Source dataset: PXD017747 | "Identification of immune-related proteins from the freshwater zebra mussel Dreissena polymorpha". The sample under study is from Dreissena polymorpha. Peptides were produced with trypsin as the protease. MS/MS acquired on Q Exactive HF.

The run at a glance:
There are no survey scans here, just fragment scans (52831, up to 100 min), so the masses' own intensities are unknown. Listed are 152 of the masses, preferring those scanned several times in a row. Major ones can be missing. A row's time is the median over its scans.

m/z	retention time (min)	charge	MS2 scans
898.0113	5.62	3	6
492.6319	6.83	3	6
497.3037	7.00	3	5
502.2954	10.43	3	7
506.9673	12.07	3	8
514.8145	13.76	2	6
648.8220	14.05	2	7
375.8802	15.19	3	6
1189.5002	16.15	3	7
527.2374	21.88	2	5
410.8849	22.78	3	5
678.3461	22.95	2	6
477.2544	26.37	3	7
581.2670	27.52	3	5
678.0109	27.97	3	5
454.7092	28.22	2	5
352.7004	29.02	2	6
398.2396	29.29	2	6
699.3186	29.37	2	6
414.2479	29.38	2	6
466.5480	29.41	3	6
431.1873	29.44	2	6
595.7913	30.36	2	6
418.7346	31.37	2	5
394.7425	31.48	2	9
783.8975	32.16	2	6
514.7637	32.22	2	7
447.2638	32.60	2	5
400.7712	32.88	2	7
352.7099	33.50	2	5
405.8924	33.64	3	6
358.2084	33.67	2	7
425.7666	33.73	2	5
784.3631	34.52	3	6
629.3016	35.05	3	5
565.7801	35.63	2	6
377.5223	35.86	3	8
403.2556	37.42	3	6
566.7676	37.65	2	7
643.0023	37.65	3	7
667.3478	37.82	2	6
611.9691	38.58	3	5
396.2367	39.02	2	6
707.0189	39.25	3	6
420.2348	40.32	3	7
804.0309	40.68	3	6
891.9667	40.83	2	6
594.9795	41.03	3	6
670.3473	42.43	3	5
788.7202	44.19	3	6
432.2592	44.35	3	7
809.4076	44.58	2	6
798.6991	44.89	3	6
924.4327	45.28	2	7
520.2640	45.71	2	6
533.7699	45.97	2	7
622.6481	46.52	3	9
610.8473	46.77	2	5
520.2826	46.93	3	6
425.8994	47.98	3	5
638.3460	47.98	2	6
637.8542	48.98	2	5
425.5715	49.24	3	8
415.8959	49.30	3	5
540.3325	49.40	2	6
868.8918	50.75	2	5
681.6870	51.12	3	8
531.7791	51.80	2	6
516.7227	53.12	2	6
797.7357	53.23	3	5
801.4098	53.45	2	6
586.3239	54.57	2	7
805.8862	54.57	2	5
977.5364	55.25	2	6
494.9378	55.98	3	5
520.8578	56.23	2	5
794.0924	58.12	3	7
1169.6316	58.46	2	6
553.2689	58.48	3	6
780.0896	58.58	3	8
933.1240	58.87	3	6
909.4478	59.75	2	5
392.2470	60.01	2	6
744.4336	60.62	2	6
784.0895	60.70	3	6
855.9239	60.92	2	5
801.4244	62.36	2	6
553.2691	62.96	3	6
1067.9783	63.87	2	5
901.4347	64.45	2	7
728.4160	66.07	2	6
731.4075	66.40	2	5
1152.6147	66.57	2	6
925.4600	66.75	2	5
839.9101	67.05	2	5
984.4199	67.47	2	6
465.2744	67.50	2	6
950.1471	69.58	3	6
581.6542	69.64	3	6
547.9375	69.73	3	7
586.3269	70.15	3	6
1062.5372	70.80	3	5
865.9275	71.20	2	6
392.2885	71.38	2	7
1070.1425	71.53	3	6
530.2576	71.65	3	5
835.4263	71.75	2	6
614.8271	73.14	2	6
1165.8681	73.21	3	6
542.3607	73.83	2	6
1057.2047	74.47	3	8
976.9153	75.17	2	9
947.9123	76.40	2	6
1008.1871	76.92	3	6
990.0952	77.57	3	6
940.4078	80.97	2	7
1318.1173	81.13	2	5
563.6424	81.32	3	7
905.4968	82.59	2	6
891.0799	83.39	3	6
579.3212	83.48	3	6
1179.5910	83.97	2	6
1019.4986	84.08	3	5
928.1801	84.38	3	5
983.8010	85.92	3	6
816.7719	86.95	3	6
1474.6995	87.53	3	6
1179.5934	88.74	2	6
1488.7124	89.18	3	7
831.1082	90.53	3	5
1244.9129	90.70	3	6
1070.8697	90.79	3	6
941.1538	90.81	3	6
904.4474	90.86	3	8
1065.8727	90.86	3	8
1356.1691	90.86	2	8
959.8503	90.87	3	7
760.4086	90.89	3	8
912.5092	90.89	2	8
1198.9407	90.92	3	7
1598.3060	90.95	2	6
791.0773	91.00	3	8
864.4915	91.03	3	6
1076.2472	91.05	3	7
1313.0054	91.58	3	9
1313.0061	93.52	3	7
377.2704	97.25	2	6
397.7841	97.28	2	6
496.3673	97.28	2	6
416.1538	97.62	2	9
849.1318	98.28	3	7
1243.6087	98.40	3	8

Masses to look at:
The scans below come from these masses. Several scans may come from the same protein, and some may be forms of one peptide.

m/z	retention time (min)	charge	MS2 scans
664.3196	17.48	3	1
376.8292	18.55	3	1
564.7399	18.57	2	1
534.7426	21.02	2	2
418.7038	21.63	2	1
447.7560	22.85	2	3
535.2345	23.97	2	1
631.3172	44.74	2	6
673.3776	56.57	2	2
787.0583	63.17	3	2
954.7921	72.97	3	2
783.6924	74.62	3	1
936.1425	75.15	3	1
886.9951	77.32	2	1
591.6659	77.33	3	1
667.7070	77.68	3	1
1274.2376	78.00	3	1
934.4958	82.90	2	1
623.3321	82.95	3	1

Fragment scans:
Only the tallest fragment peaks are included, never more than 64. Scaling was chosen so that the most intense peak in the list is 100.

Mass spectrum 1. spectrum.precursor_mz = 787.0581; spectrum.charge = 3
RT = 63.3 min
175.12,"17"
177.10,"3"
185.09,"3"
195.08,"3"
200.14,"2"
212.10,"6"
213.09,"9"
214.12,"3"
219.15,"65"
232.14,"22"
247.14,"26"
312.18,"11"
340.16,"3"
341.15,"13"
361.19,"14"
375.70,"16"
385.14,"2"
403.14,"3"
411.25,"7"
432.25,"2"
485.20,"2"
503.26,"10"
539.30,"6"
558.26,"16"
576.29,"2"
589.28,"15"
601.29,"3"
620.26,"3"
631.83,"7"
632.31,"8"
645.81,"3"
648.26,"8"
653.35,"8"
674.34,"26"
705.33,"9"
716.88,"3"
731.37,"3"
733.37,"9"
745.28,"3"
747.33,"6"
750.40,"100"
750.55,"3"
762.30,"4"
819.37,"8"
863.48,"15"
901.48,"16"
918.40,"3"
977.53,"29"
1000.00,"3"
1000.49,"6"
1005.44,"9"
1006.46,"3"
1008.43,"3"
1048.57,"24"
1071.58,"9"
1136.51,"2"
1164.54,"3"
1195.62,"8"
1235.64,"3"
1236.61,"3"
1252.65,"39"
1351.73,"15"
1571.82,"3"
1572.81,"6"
Peptide candidates:
1) FVNPDQSGYVGFANLPNQVHR, 0.99
Peak annotations: y1 at 175.12 | internal PD-CO at 185.09 | internal NP at 212.10 | internal PD at 213.09 | internal VN at 214.12 | a2 at 219.15 | b2 at 247.14 | y2 at 312.18 | internal PNQ at 340.16 | internal PDQ at 341.15 | b3 at 361.19 | y6²⁺ at 375.70 | y3 at 411.25 | y7²⁺ at 432.25 | internal PDQSG at 485.20 | y4 at 539.30 | internal PNQVH at 576.29 | internal PDQSGY at 648.26 | y5 at 653.35 | y6-NH3 at 733.37 | y6 at 750.40 | y7 at 863.48 | y8 at 977.53 | y18²⁺ at 1000.00 | b9 at 1008.43 | y9 at 1048.57 | b11 at 1164.54 | y10 at 1195.62 | y11-NH3 at 1235.64 | y11 at 1252.65 | y12 at 1351.73 | y14 at 1571.82

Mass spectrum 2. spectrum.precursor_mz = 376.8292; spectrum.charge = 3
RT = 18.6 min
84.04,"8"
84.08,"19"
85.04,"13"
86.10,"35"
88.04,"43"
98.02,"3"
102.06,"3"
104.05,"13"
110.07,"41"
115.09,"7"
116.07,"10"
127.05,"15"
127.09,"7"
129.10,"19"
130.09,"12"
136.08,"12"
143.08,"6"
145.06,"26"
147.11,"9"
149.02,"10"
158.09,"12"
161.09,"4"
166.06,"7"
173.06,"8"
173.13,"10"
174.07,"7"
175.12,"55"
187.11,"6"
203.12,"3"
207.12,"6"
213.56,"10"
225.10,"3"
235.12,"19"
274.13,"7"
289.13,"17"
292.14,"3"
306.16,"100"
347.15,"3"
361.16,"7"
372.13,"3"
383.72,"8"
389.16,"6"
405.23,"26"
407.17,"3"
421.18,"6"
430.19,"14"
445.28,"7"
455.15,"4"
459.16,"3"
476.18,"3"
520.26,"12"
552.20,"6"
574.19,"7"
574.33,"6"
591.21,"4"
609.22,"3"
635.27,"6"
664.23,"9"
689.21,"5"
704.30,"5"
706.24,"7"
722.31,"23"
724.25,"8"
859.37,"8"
Peptide candidates:
1) DGPHSDDVMR, 0.99
Peak annotations: a1 at 88.04 | immonium M at 104.05 | immonium H at 110.07 | a2 at 145.06 | y1-NH3 at 158.09 | b2 at 173.06 | y1 at 175.12 | y3²⁺ at 203.12 | internal PH-CO at 207.12 | internal HS at 225.10 | internal PH at 235.12 | y2-NH3 at 289.13 | internal GPH at 292.14 | y2 at 306.16 | b4-H2O at 389.16 | y3 at 405.23 | b4 at 407.17 | y7-H2O²⁺ at 421.18 | y7²⁺ at 430.19 | internal HSDD at 455.15 | b5-H2O at 476.18 | y4 at 520.26 | b6-H2O at 591.21 | b6 at 609.22 | y5 at 635.27 | y6-H2O at 704.30 | b7-H2O at 706.24 | y6 at 722.31 | b7 at 724.25 | y7 at 859.37

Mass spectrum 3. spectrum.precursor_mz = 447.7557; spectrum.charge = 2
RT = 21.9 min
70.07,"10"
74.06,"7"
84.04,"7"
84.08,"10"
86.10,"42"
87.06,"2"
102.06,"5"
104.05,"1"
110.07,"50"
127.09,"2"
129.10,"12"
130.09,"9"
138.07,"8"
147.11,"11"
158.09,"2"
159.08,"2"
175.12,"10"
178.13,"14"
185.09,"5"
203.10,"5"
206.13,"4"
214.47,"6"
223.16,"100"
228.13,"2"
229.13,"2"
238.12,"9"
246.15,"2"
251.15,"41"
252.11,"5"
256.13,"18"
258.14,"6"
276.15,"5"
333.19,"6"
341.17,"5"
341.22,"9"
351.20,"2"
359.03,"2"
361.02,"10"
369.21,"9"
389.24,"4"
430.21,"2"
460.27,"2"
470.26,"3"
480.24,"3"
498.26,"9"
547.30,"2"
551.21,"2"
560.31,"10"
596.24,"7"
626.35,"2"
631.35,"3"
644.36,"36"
Peptide candidates:
1) HIPSALEK, 0.99
Peak annotations: immonium P at 70.07 | immonium E-H2O at 84.04 | immonium K-NH3 at 84.08 | immonium L/I at 86.10 | immonium E at 102.06 | immonium H at 110.07 | y1-H2O at 129.10 | y1-NH3 at 130.09 | y1 at 147.11 | internal SA at 159.08 | internal PS at 185.09 | a2 at 223.16 | internal PSA-H2O at 238.12 | b2 at 251.15 | internal PSA at 256.13 | y2-H2O at 258.14 | y2 at 276.15 | internal IPSA at 369.21 | y3 at 389.24 | y4 at 460.27 | internal PSALE at 498.26 | y5 at 547.30 | y6-H2O at 626.35 | y6 at 644.36

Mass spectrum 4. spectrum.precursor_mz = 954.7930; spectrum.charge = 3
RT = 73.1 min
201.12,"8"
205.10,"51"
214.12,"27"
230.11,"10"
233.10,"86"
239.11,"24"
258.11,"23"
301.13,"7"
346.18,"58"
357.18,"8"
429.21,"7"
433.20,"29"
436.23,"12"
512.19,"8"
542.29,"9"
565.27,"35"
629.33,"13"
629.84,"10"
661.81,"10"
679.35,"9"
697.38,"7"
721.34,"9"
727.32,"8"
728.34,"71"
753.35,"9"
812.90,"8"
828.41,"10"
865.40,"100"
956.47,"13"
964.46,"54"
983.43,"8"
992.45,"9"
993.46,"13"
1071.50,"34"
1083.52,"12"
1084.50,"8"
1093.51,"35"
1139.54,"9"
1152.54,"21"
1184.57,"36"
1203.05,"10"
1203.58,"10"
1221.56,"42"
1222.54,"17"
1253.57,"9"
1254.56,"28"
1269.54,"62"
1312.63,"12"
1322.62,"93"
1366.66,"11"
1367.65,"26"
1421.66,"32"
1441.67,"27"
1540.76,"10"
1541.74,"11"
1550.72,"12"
Peptide candidates:
1) TMLITHMQDLQEVTQEVHYENFR, 0.99
Peak annotations: internal VT at 201.12 | a2 at 205.10 | internal TQ at 230.11 | b2 at 233.10 | internal TH at 239.11 | internal QE at 258.11 | internal HY at 301.13 | b3 at 346.18 | internal QDL at 357.18 | y6²⁺ at 433.20 | y3 at 436.23 | internal HMQD at 512.19 | y4 at 565.27 | y10²⁺ at 661.81 | b6-H2O at 679.35 | b6 at 697.38 | b12²⁺ at 721.34 | y5 at 728.34 | b14-NH3²⁺ at 812.90 | b7 at 828.41 | y6 at 865.40 | b8 at 956.47 | y7 at 964.46 | b9 at 1071.50 | y17²⁺ at 1083.52 | y8 at 1093.51 | b10 at 1184.57 | y9 at 1221.56 | b11 at 1312.63 | y10 at 1322.62 | y11 at 1421.66 | b12 at 1441.67 | b13 at 1540.76 | y12 at 1550.72

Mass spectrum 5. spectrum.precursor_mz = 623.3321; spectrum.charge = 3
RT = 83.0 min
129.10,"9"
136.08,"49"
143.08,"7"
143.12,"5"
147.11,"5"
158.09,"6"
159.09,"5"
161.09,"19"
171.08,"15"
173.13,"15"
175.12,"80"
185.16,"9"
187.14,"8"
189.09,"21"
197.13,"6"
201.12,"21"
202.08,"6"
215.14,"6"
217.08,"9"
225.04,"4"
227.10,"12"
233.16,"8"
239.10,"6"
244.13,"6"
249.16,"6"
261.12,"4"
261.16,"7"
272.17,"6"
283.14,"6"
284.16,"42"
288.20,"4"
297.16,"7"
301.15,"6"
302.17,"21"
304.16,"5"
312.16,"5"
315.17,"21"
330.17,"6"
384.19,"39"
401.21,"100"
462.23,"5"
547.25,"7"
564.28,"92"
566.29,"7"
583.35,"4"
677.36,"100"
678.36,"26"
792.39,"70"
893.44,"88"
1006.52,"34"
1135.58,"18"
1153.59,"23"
Peptide candidates:
1) STLVNSLFLTDLYPER, 0.99
Peak annotations: immonium Y at 136.08 | y1-NH3 at 158.09 | a2 at 161.09 | b2-H2O at 171.08 | internal SL-CO at 173.13 | y1 at 175.12 | internal TL-CO at 187.14 | b2 at 189.09 | internal TL-H2O at 197.13 | internal SL at 201.12 | internal NS at 202.08 | internal TL at 215.14 | internal TD at 217.08 | internal PE at 227.10 | internal LF-CO at 233.16 | internal YP at 261.12 | internal LF at 261.16 | internal VNS-H2O at 283.14 | b3-H2O at 284.16 | internal NSL-H2O at 297.16 | internal VNS at 301.15 | b3 at 302.17 | y2 at 304.16 | internal LTD-H2O at 312.16 | internal NSL at 315.17 | internal LTD at 330.17 | y3-NH3 at 384.19 | y3 at 401.21 | internal NSLF at 462.23 | y4-NH3 at 547.25 | y4 at 564.28 | y5 at 677.36 | y6 at 792.39 | y7 at 893.44 | y8 at 1006.52 | y9-H2O at 1135.58 | y9 at 1153.59

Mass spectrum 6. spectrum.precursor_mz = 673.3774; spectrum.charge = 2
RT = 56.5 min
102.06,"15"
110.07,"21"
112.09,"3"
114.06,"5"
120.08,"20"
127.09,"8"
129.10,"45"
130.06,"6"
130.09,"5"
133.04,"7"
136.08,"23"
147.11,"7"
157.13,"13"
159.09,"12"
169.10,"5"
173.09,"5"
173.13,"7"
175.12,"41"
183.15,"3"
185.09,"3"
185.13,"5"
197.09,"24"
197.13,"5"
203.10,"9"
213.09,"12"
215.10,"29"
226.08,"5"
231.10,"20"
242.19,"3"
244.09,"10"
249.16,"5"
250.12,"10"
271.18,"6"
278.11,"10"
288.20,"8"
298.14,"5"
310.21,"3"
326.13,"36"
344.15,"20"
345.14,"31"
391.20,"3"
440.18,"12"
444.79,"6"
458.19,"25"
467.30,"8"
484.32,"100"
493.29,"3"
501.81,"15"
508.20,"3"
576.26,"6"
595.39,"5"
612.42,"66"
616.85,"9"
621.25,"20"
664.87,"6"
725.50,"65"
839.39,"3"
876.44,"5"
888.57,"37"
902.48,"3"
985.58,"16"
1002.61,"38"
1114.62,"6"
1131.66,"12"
Peptide candidates:
1) (+42.01)-ATENYIKPVLR, 0.99
Peak annotations: immonium E at 102.06 | immonium R-NH3 at 112.09 | b1 at 114.06 | immonium Y at 136.08 | y1 at 175.12 | b2-H2O at 197.09 | internal PV at 197.13 | internal TE-CO at 203.10 | internal TE-H2O at 213.09 | b2 at 215.10 | internal EN-H2O at 226.08 | internal TE at 231.10 | internal IK at 242.19 | internal EN at 244.09 | internal NY-CO at 250.12 | y2-NH3 at 271.18 | internal NY at 278.11 | y2 at 288.20 | internal PVL at 310.21 | b3-H2O at 326.13 | b3 at 344.15 | internal TEN at 345.14 | internal NYI at 391.20 | b4-H2O at 440.18 | y7²⁺ at 444.79 | b4 at 458.19 | y4-NH3 at 467.30 | y4 at 484.32 | y8-NH3²⁺ at 493.29 | y8²⁺ at 501.81 | internal TENY at 508.20 | y5-NH3 at 595.39 | y5 at 612.42 | y10²⁺ at 616.85 | b5 at 621.25 | precursor-NH3²⁺ at 664.87 | y6 at 725.50 | y7 at 888.57 | y8-NH3 at 985.58 | y8 at 1002.61 | y9-NH3 at 1114.62 | y9 at 1131.66

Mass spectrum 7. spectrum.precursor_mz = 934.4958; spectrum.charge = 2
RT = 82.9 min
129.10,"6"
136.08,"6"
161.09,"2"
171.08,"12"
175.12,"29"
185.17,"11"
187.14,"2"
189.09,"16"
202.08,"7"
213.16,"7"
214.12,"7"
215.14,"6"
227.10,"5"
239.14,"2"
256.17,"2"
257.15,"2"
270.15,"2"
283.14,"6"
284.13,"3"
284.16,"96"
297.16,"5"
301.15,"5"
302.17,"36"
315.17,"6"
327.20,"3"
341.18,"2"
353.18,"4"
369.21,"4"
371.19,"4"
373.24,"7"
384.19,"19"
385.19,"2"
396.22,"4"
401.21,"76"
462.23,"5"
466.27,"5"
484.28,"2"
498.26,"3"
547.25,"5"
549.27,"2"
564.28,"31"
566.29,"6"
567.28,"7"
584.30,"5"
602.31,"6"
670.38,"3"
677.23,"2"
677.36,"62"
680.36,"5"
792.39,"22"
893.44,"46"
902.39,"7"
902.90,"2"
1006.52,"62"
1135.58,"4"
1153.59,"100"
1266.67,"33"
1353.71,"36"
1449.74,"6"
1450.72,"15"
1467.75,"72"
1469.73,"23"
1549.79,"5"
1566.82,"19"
Same neutral mass as scan 5, in a different charge state and at about the same time. The peaks in common include that scan's y1, y3, y4, y5, y6, y7, y8 and y9.
Peptide candidates:
1) STLVNSLFLTDLYPER, 0.99
Peak annotations: immonium Y at 136.08 | a2 at 161.09 | b2-H2O at 171.08 | y1 at 175.12 | internal LV-CO at 185.17 | internal TL-CO at 187.14 | b2 at 189.09 | internal NS at 202.08 | internal LV at 213.16 | internal VN at 214.12 | internal TL at 215.14 | internal PE at 227.10 | internal VNS-H2O at 283.14 | b3-H2O at 284.16 | internal NSL-H2O at 297.16 | internal VNS at 301.15 | b3 at 302.17 | internal NSL at 315.17 | internal LVN at 327.20 | y3-NH3 at 384.19 | y3 at 401.21 | internal NSLF at 462.23 | b5-NH3 at 498.26 | y4-NH3 at 547.25 | y4 at 564.28 | b6-H2O at 584.30 | b6 at 602.31 | y5 at 677.36 | y6 at 792.39 | y7 at 893.44 | y8 at 1006.52 | y9-H2O at 1135.58 | y9 at 1153.59 | y10 at 1266.67 | y11 at 1353.71 | y13-NH3 at 1549.79 | y13 at 1566.82

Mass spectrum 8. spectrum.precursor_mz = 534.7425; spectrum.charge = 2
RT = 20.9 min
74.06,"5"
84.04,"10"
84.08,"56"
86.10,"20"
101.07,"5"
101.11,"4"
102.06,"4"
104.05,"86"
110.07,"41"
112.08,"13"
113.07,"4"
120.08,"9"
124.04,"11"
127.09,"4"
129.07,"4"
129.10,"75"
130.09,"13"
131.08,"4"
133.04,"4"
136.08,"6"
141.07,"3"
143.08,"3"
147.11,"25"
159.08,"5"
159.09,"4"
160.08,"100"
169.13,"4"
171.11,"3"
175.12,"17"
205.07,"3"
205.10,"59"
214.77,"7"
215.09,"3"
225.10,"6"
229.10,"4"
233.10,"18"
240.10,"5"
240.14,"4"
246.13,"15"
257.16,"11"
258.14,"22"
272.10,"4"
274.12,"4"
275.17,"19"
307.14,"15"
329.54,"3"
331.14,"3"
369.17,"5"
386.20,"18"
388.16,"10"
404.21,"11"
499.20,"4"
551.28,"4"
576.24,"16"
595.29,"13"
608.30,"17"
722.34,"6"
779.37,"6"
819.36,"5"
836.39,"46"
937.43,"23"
Peptide candidates:
1) MTGGNGFEQK, 0.99
Peak annotations: immonium T at 74.06 | immonium E-H2O at 84.04 | immonium K-NH3 at 84.08 | immonium Q at 101.07 | immonium K at 101.11 | immonium E at 102.06 | immonium M at 104.05 | immonium F at 120.08 | y1-H2O at 129.10 | y1-NH3 at 130.09 | internal TG-CO at 131.08 | internal TG-H2O at 141.07 | y1 at 147.11 | internal TG at 159.08 | a2 at 205.10 | b2-H2O at 215.09 | b2 at 233.10 | y2-H2O at 257.16 | y2-NH3 at 258.14 | b3-H2O at 272.10 | y2 at 275.17 | y3-H2O at 386.20 | y3 at 404.21 | y4 at 551.28 | y5 at 608.30 | y6 at 722.34 | y7 at 779.37 | y8-NH3 at 819.36 | y8 at 836.39 | y9 at 937.43

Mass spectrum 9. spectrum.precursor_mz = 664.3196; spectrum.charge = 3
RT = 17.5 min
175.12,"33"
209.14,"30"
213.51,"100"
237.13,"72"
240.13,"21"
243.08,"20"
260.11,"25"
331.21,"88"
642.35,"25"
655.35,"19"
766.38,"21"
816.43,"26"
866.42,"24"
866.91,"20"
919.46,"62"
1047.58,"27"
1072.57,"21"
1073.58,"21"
Peptide candidates:
1) MQAEMEAQKQGGKQN(+0.98)GVR, 0.90
Peak annotations: y1 at 175.12 | b2-NH3 at 243.08 | b2 at 260.11 | y3 at 331.21 | y14²⁺ at 766.38 | y8 at 816.43 | y16²⁺ at 866.42 | y10 at 1072.57 | y10 13C at 1073.58

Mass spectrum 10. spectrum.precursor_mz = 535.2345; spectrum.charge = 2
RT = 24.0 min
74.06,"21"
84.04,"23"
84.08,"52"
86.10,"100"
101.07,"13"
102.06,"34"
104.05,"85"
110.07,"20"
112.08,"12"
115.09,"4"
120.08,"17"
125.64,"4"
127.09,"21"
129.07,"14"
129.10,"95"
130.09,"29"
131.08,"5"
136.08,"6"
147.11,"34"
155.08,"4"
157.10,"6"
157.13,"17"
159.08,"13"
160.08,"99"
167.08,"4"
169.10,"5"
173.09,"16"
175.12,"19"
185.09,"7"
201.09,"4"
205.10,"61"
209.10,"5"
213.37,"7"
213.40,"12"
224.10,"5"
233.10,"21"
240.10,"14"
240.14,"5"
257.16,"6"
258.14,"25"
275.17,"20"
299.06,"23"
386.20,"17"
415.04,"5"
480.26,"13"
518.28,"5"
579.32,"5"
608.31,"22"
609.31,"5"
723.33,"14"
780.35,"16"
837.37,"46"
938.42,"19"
Relative to scan 8, this peptide measures about 0.98 Da heavier. Recurring here: that scan's b2, y1, y2 and y5. Shifted by that mass: that scan's y6 to 723.33, y7 to 780.35, y8 to 837.37, y9 to 938.42.
Peptide candidates:
1) MTGGN(+0.98)GFEQK, 0.98
Peak annotations: immonium T at 74.06 | immonium E-H2O at 84.04 | immonium K-NH3 at 84.08 | immonium Q at 101.07 | immonium E at 102.06 | immonium M at 104.05 | immonium F at 120.08 | y1-H2O at 129.10 | y1-NH3 at 130.09 | y1 at 147.11 | a2 at 205.10 | b2 at 233.10 | y2-H2O at 257.16 | y2-NH3 at 258.14 | y2 at 275.17 | y3-H2O at 386.20 | y5 at 608.31 | y6 at 723.33 | y7 at 780.35 | y8 at 837.37 | y9 at 938.42

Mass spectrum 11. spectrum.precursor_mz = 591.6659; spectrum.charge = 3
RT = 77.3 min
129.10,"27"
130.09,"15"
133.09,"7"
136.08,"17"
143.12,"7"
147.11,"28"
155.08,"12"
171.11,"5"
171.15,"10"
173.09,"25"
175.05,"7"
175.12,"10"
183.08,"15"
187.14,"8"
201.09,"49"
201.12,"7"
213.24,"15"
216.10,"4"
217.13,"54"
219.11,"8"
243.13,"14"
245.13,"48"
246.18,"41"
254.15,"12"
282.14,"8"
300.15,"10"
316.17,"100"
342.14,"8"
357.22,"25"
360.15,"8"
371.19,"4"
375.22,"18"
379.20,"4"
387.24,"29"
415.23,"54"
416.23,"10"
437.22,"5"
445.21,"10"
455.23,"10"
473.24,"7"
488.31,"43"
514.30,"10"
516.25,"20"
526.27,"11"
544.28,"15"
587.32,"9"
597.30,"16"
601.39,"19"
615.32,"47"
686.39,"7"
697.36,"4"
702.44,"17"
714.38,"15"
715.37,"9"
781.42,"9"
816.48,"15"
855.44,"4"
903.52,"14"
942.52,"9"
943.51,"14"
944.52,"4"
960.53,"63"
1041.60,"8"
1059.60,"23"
Peptide candidates:
1) EAVPFAVVGSNTIIEVK, 0.99
Peak annotations: y1-H2O at 129.10 | y1-NH3 at 130.09 | internal AV-CO at 143.12 | y1 at 147.11 | internal AV at 171.11 | a2 at 173.09 | b2-H2O at 183.08 | b2 at 201.09 | internal NT at 216.10 | internal PF-CO at 217.13 | internal FA at 219.11 | internal IE at 243.13 | internal PF at 245.13 | y2 at 246.18 | b3-H2O at 282.14 | b3 at 300.15 | internal PFA at 316.17 | y3-H2O at 357.22 | internal GSNT at 360.15 | y3 at 375.22 | b4-H2O at 379.20 | internal AVPF at 415.23 | y4 at 488.31 | internal PFAVV at 514.30 | b5-H2O at 526.27 | b5 at 544.28 | a6 at 587.32 | b6-H2O at 597.30 | y5 at 601.39 | b6 at 615.32 | a7 at 686.39 | y6 at 702.44 | b7 at 714.38 | y7 at 816.48 | y8 at 903.52 | y9-H2O at 942.52 | y9-NH3 at 943.51 | y9 at 960.53 | y10-H2O at 1041.60 | y10 at 1059.60

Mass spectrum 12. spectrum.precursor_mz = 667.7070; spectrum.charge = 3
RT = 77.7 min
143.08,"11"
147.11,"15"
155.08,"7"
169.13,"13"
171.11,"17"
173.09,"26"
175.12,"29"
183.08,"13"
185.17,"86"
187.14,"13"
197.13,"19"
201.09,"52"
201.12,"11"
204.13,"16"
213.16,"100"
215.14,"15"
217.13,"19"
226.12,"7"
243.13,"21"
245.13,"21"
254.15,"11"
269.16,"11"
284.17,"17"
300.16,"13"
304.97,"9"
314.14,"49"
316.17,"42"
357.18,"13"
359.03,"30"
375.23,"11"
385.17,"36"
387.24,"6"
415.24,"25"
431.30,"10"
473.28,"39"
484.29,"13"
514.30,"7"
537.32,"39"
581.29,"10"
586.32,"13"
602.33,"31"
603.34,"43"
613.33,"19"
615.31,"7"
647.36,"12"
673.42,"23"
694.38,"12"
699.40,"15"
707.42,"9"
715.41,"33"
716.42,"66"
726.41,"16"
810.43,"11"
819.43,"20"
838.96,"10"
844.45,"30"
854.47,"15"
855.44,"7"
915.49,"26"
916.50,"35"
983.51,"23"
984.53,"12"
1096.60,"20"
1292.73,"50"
Peptide candidates:
1) EAVPFAVVGSNTIIEVK(+43.01)GK, 0.35
2) EAVPFAVVGSNTIIEVKGK(+43.01), 0.05
Same sequence; the site is what is uncertain.
Peak annotations for the leading candidate: y1 at 147.11 | a2 at 173.09 | b2-H2O at 183.08 | b2 at 201.09 | y2 at 204.13 | b3 at 300.16 | y3 at 375.23 | y5-NH3 at 586.32 | b6 at 615.31 | y6-NH3 at 699.40 | y6 at 716.42

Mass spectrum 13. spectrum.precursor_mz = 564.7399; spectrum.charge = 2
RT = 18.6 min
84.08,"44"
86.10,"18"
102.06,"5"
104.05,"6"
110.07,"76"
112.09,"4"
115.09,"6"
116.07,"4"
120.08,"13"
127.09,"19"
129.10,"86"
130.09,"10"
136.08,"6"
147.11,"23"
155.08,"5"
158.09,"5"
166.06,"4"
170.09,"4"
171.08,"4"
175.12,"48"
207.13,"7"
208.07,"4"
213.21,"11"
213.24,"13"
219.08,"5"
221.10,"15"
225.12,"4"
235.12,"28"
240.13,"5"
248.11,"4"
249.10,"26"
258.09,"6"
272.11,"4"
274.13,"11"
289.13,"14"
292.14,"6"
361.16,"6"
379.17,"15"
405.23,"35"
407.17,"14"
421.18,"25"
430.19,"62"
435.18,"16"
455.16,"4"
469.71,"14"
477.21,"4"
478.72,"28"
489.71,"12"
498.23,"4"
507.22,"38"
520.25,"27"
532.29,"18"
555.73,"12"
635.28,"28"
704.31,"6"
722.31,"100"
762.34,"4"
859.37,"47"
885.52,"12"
The same neutral mass as scan 2, at another charge and at about the same time. The peaks in common include that scan's b4, y1, y3, y4, y5, y6, y7 and y7²⁺.
Peptide candidates:
1) DGPHSDDVMR, 0.99
Peak annotations: immonium M at 104.05 | immonium H at 110.07 | immonium R-NH3 at 112.09 | internal GP-CO at 127.09 | internal GP at 155.08 | y1-NH3 at 158.09 | y1 at 175.12 | internal PH-CO at 207.13 | internal PH at 235.12 | y2-NH3 at 289.13 | internal GPH at 292.14 | a4 at 379.17 | y3 at 405.23 | b4 at 407.17 | y7-H2O²⁺ at 421.18 | y7²⁺ at 430.19 | y8-H2O²⁺ at 469.71 | y8²⁺ at 478.72 | y9-H2O²⁺ at 498.23 | y9²⁺ at 507.22 | y4 at 520.25 | precursor-H2O²⁺ at 555.73 | y5 at 635.28 | y6-H2O at 704.31 | y6 at 722.31 | y7 at 859.37

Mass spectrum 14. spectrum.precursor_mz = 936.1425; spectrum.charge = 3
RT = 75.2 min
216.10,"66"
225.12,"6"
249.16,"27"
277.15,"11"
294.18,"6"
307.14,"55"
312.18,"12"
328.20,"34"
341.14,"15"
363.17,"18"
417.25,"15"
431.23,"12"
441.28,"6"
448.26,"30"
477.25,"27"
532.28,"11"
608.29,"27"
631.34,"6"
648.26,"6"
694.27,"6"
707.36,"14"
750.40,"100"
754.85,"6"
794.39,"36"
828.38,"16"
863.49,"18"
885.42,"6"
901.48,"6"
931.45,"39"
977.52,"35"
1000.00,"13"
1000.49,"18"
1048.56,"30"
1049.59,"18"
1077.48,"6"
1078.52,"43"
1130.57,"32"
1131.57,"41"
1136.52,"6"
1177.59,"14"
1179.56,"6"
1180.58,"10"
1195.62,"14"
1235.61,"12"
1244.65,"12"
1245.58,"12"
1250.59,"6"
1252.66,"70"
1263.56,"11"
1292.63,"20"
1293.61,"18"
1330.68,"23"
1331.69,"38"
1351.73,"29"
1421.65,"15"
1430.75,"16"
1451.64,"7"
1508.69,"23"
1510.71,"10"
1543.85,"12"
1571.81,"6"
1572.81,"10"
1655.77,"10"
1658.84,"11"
Against scan 1, this peptide measures about 447.25 Da heavier. The peaks in common include scan 1's y7, y8, y9, y10, y11, y12, y14 and y18²⁺.
Peptide candidates:
1) YLK(+43.01)FVNPDQSGYVGFANLPNQVHR, 0.85
Peak annotations: internal QS at 216.10 | a2 at 249.16 | b2 at 277.15 | y2 at 312.18 | internal PDQ at 341.14 | b3-NH3 at 431.23 | b3 at 448.26 | internal PDQSGY at 648.26 | y6 at 750.40 | y7 at 863.49 | y8 at 977.52 | y18²⁺ at 1000.00 | y9 at 1048.56 | b9-H2O at 1130.57 | b9-NH3 at 1131.57 | y10 at 1195.62 | b10 at 1235.61 | y11 at 1252.66 | b11 at 1292.63 | y12 at 1351.73 | y14 at 1571.81 | y14 13C at 1572.81 | y15 at 1658.84

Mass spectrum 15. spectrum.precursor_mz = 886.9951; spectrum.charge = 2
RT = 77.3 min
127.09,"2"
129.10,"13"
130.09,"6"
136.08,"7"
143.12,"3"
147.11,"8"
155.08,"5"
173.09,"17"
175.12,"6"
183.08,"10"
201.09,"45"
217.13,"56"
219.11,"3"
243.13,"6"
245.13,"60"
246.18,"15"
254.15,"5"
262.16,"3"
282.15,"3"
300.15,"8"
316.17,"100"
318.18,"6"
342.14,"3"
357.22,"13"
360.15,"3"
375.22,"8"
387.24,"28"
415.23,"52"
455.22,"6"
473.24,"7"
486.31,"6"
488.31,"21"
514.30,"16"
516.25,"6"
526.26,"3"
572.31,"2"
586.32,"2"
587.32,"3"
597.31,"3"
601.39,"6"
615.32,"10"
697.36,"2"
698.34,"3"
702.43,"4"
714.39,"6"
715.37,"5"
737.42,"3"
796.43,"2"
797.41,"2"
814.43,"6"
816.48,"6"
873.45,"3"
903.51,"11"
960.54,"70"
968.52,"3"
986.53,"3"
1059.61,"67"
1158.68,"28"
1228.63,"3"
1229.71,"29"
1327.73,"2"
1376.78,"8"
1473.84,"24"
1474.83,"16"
The same neutral mass as scan 11, at another charge and at about the same time. Recurring here: scan 11's y3, y4, y5, y6, y7, y8, y9 and y10.
Peptide candidates:
1) EAVPFAVVGSNTIIEVK, 0.99
Peak annotations: y1-H2O at 129.10 | y1-NH3 at 130.09 | y1 at 147.11 | a2 at 173.09 | b2-H2O at 183.08 | b2 at 201.09 | internal PF-CO at 217.13 | internal FA at 219.11 | internal IE at 243.13 | internal PF at 245.13 | y2 at 246.18 | b3-H2O at 282.15 | b3 at 300.15 | internal PFA at 316.17 | internal FAV at 318.18 | y3-H2O at 357.22 | internal GSNT at 360.15 | y3 at 375.22 | internal AVPF at 415.23 | y4 at 488.31 | internal PFAVV at 514.30 | b5-H2O at 526.26 | a6 at 587.32 | b6-H2O at 597.31 | y5 at 601.39 | b6 at 615.32 | y6 at 702.43 | b7 at 714.39 | y14²⁺ at 737.42 | y7 at 816.48 | y8 at 903.51 | y9 at 960.54 | y10 at 1059.61 | y11 at 1158.68 | y12 at 1229.71 | y13 at 1376.78 | y14 at 1473.84

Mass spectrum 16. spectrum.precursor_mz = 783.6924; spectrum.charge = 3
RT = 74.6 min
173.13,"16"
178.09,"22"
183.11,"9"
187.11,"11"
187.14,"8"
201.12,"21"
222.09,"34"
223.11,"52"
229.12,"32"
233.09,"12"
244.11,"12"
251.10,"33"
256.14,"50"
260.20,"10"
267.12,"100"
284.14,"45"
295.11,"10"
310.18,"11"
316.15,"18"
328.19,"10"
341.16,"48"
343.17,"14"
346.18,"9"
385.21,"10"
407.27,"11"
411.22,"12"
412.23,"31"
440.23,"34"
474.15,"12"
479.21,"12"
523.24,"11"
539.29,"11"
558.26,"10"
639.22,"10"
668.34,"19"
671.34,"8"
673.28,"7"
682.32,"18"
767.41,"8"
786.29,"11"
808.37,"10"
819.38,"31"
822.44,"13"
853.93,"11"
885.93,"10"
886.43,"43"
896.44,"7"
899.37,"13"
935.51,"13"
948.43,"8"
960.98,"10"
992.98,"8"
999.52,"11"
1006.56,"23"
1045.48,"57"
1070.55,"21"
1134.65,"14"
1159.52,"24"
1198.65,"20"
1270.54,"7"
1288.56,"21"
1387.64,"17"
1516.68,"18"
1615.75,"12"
Peptide candidates:
1) MYPWGVVEVENPEHC(+57.02)DFIK, 0.99
Peak annotations: y2 at 260.20 | a2 at 267.12 | b2 at 295.11 | internal VVE at 328.19 | internal PWG at 341.16 | internal WGV at 343.17 | internal GVVE at 385.21 | y3 at 407.27 | internal PWGV at 440.23 | y8²⁺ at 523.24 | internal PWGVV at 539.29 | internal PEHC(+57.02)D at 639.22 | internal PWGVVE at 668.34 | y5 at 682.32 | internal PEHC(+57.02)DF at 786.29 | y13²⁺ at 808.37 | y6 at 819.38 | y15²⁺ at 886.43 | y7 at 948.43 | y8 at 1045.48 | y9 at 1159.52 | y10-H2O at 1270.54 | y10 at 1288.56 | y11 at 1387.64 | y12 at 1516.68 | y13 at 1615.75
Looks chimeric with: YSLDVNDDEVKALSQLM(+15.99)TYK [z=3] - b2 at 251.10 | y2 at 310.18 | y3 at 411.22 | b4 at 479.21 | y4 at 558.26 | y5 at 671.34 | y8 at 999.52 | y9 at 1070.55 | y10 at 1198.65

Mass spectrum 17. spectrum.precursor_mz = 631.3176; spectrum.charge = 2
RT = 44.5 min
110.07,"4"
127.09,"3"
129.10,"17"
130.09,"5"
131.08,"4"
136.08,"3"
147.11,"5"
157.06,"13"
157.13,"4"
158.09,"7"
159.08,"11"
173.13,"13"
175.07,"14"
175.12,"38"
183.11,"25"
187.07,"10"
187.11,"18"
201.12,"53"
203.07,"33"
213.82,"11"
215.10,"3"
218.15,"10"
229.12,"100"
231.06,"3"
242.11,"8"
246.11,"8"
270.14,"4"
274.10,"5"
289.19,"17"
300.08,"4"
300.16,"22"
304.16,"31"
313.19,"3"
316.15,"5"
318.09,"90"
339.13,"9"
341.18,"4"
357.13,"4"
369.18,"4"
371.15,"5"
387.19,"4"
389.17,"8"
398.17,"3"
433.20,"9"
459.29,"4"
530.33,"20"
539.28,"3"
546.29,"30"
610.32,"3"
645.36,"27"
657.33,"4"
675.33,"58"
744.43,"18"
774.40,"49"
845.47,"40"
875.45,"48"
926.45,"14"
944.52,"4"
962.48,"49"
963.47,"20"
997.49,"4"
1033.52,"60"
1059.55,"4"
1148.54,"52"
Peptide candidates:
1) IDASTVEIEER, 0.99
Peak annotations: internal AS-CO at 131.08 | y1-NH3 at 158.09 | internal AS at 159.08 | y1 at 175.12 | internal DA at 187.07 | a2 at 201.12 | b2 at 229.12 | internal DAS at 274.10 | b3 at 300.16 | y2 at 304.16 | b4-H2O at 369.18 | b4 at 387.19 | y3 at 433.20 | y4 at 546.29 | y5 at 675.33 | y6 at 774.40 | y7 at 875.45 | y8 at 962.48 | y9 at 1033.52 | y10 at 1148.54
Looks chimeric with: SDDVTVDAGLAAK [z=2] - y1 at 147.11 | b2 at 203.07 | y2 at 218.15 | y3 at 289.19 | b3 at 318.09 | y5 at 459.29 | y6 at 530.33 | y7 at 645.36 | y8 at 744.43 | y9 at 845.47

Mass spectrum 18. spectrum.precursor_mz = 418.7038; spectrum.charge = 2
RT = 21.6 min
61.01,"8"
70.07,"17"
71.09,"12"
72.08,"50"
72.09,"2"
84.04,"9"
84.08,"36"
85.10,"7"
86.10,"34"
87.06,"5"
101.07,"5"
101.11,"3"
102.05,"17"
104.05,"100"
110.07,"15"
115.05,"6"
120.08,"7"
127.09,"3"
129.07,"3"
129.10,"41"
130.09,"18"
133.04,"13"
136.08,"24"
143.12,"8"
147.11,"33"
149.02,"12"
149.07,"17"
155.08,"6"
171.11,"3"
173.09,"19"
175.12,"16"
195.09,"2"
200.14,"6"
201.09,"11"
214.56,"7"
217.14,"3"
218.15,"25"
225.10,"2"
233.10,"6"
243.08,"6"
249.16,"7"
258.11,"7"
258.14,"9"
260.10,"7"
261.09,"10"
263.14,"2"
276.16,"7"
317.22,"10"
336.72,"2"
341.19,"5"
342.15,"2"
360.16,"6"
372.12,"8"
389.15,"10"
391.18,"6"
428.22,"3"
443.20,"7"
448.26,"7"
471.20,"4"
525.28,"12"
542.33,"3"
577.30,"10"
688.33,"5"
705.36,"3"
Peptide candidates:
1) MQEMVAK, 0.99
Peak annotations: immonium V at 72.08 | immonium E-H2O at 84.04 | immonium K-NH3 at 84.08 | immonium Q at 101.07 | immonium K at 101.11 | immonium E at 102.05 | immonium M at 104.05 | y1-H2O at 129.10 | y1-NH3 at 130.09 | y1 at 147.11 | y2-H2O at 200.14 | y2 at 218.15 | b2-NH3 at 243.08 | b2 at 260.10 | y3 at 317.22 | internal EMV-H2O at 342.15 | internal EMV at 360.16 | b3-NH3 at 372.12 | b3 at 389.15 | y4 at 448.26 | y5 at 577.30 | y6-NH3 at 688.33 | y6 at 705.36

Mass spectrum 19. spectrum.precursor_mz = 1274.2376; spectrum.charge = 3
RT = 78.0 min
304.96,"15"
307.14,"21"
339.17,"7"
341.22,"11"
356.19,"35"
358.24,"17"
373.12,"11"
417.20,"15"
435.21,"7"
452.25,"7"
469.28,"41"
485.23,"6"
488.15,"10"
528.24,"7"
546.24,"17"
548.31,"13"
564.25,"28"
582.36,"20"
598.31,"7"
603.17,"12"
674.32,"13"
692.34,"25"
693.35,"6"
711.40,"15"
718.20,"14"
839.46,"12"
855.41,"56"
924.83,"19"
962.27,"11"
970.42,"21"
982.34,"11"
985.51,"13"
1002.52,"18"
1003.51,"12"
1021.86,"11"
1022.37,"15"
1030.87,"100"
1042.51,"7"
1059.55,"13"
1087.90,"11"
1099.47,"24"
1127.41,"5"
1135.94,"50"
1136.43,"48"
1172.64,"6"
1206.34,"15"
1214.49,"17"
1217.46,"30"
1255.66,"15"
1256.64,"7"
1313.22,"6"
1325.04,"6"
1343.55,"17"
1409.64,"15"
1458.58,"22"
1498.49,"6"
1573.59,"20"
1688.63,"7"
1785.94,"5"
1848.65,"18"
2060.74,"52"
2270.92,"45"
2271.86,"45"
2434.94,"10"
Peptide candidates:
1) ILNQIEQYGITLYPLPDC(+57.02)DDDEDEDYKEQC(+57.02)K selected as M+1, 0.99
Peak annotations: y2 at 307.14 | b3 at 341.22 | internal LNQ at 356.19 | internal PDC(+57.02) at 373.12 | y3 at 435.21 | b4-NH3 at 452.25 | b4 at 469.28 | internal NQIE at 485.23 | internal PDC(+57.02)D at 488.15 | y4-H2O at 546.24 | y4 at 564.25 | b5 at 582.36 | internal PDC(+57.02)DD at 603.17 | y5-H2O at 674.32 | y5 at 692.34 | b6 at 711.40 | internal PDC(+57.02)DDD at 718.20 | b7 at 839.46 | y6 at 855.41 | y14²⁺ at 924.83 | y7 at 970.42 | y15²⁺ at 982.34 | b8-NH3 at 985.51 | b8 at 1002.52 | y16-H2O²⁺ at 1021.86 | y16-NH3²⁺ at 1022.37 | y16²⁺ at 1030.87 | b9-NH3 at 1042.51 | b9 at 1059.55 | y8 at 1099.47 | y18-NH3²⁺ at 1127.41 | y18²⁺ at 1135.94 | b10 at 1172.64 | y9 at 1214.49 | y19²⁺ at 1217.46 | b11-H2O at 1255.66 | b11-NH3 at 1256.64 | y10 at 1343.55 | y11 at 1458.58 | y12 at 1573.59 | y13 at 1688.63 | y14 at 1848.65 | y16 at 2060.74

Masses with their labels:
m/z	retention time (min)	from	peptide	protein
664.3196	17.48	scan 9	MQAEMEAQKQGGKQN(+0.98)GVR	Septin (A0A9D4N610)
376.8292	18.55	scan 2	DGPHSDDVMR	Dyp-type peroxidase C-terminal domain-containing protein (A0A9D4BSD4)
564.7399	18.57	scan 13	DGPHSDDVMR	Dyp-type peroxidase C-terminal domain-containing protein (A0A9D4BSD4)
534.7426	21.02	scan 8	MTGGNGFEQK	Dyp-type peroxidase C-terminal domain-containing protein (A0A9D4BSD4)
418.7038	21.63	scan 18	MQEMVAK	Septin (A0A9D4N610)
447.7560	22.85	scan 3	HIPSALEK	Septin (A0A9D4N610)
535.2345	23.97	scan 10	MTGGN(+0.98)GFEQK	Dyp-type peroxidase C-terminal domain-containing protein (A0A9D4BSD4)
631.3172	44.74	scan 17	IDASTVEIEER	Septin (A0A9D4N610)
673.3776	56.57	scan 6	(+42.01)-ATENYIKPVLR	Septin (A0A9D4N610)
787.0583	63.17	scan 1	FVNPDQSGYVGFANLPNQVHR	Septin (A0A9D4N610)
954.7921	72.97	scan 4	TMLITHMQDLQEVTQEVHYENFR	Septin (A0A9D4N610)
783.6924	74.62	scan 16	MYPWGVVEVENPEHC(+57.02)DFIK	Septin (A0A9D4N610)
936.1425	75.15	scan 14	YLK(+43.01)FVNPDQSGYVGFANLPNQVHR	Septin (A0A9D4N610)
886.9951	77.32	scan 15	EAVPFAVVGSNTIIEVK	Septin (A0A9D4N610)
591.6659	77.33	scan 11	EAVPFAVVGSNTIIEVK	Septin (A0A9D4N610)
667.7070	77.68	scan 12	EAVPFAVVGSNTIIEVK(+43.01)GK (only a guess)	Septin (A0A9D4N610), if the peptide is right
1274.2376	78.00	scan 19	ILNQIEQYGITLYPLPDC(+57.02)DDDEDEDYKEQC(+57.02)K selected as M+1	Septin (A0A9D4N610)
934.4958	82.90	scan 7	STLVNSLFLTDLYPER	Septin (A0A9D4N610)
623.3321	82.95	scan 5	STLVNSLFLTDLYPER	Septin (A0A9D4N610)

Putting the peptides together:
- Scans 1, 3, 4, 5, 6, 7, 9, 11, 14, 15, 16, 17, 18 and 19: 12 peptides of Septin (DPMN_013762, A0A9D4N610). These scans cover residues 2-12, 61-84, 106-129, 136-146, 254-284, 288-304, 312-330, 333-355 and 404-428 of its 432 residues. Scan 12 may belong here too.
- Scans 2, 8, 10 and 13: 2 peptides of Dyp-type peroxidase C-terminal domain-containing protein (DPMN_065845, A0A9D4BSD4). These scans cover residues 298-307 and 353-362 of its 384 residues.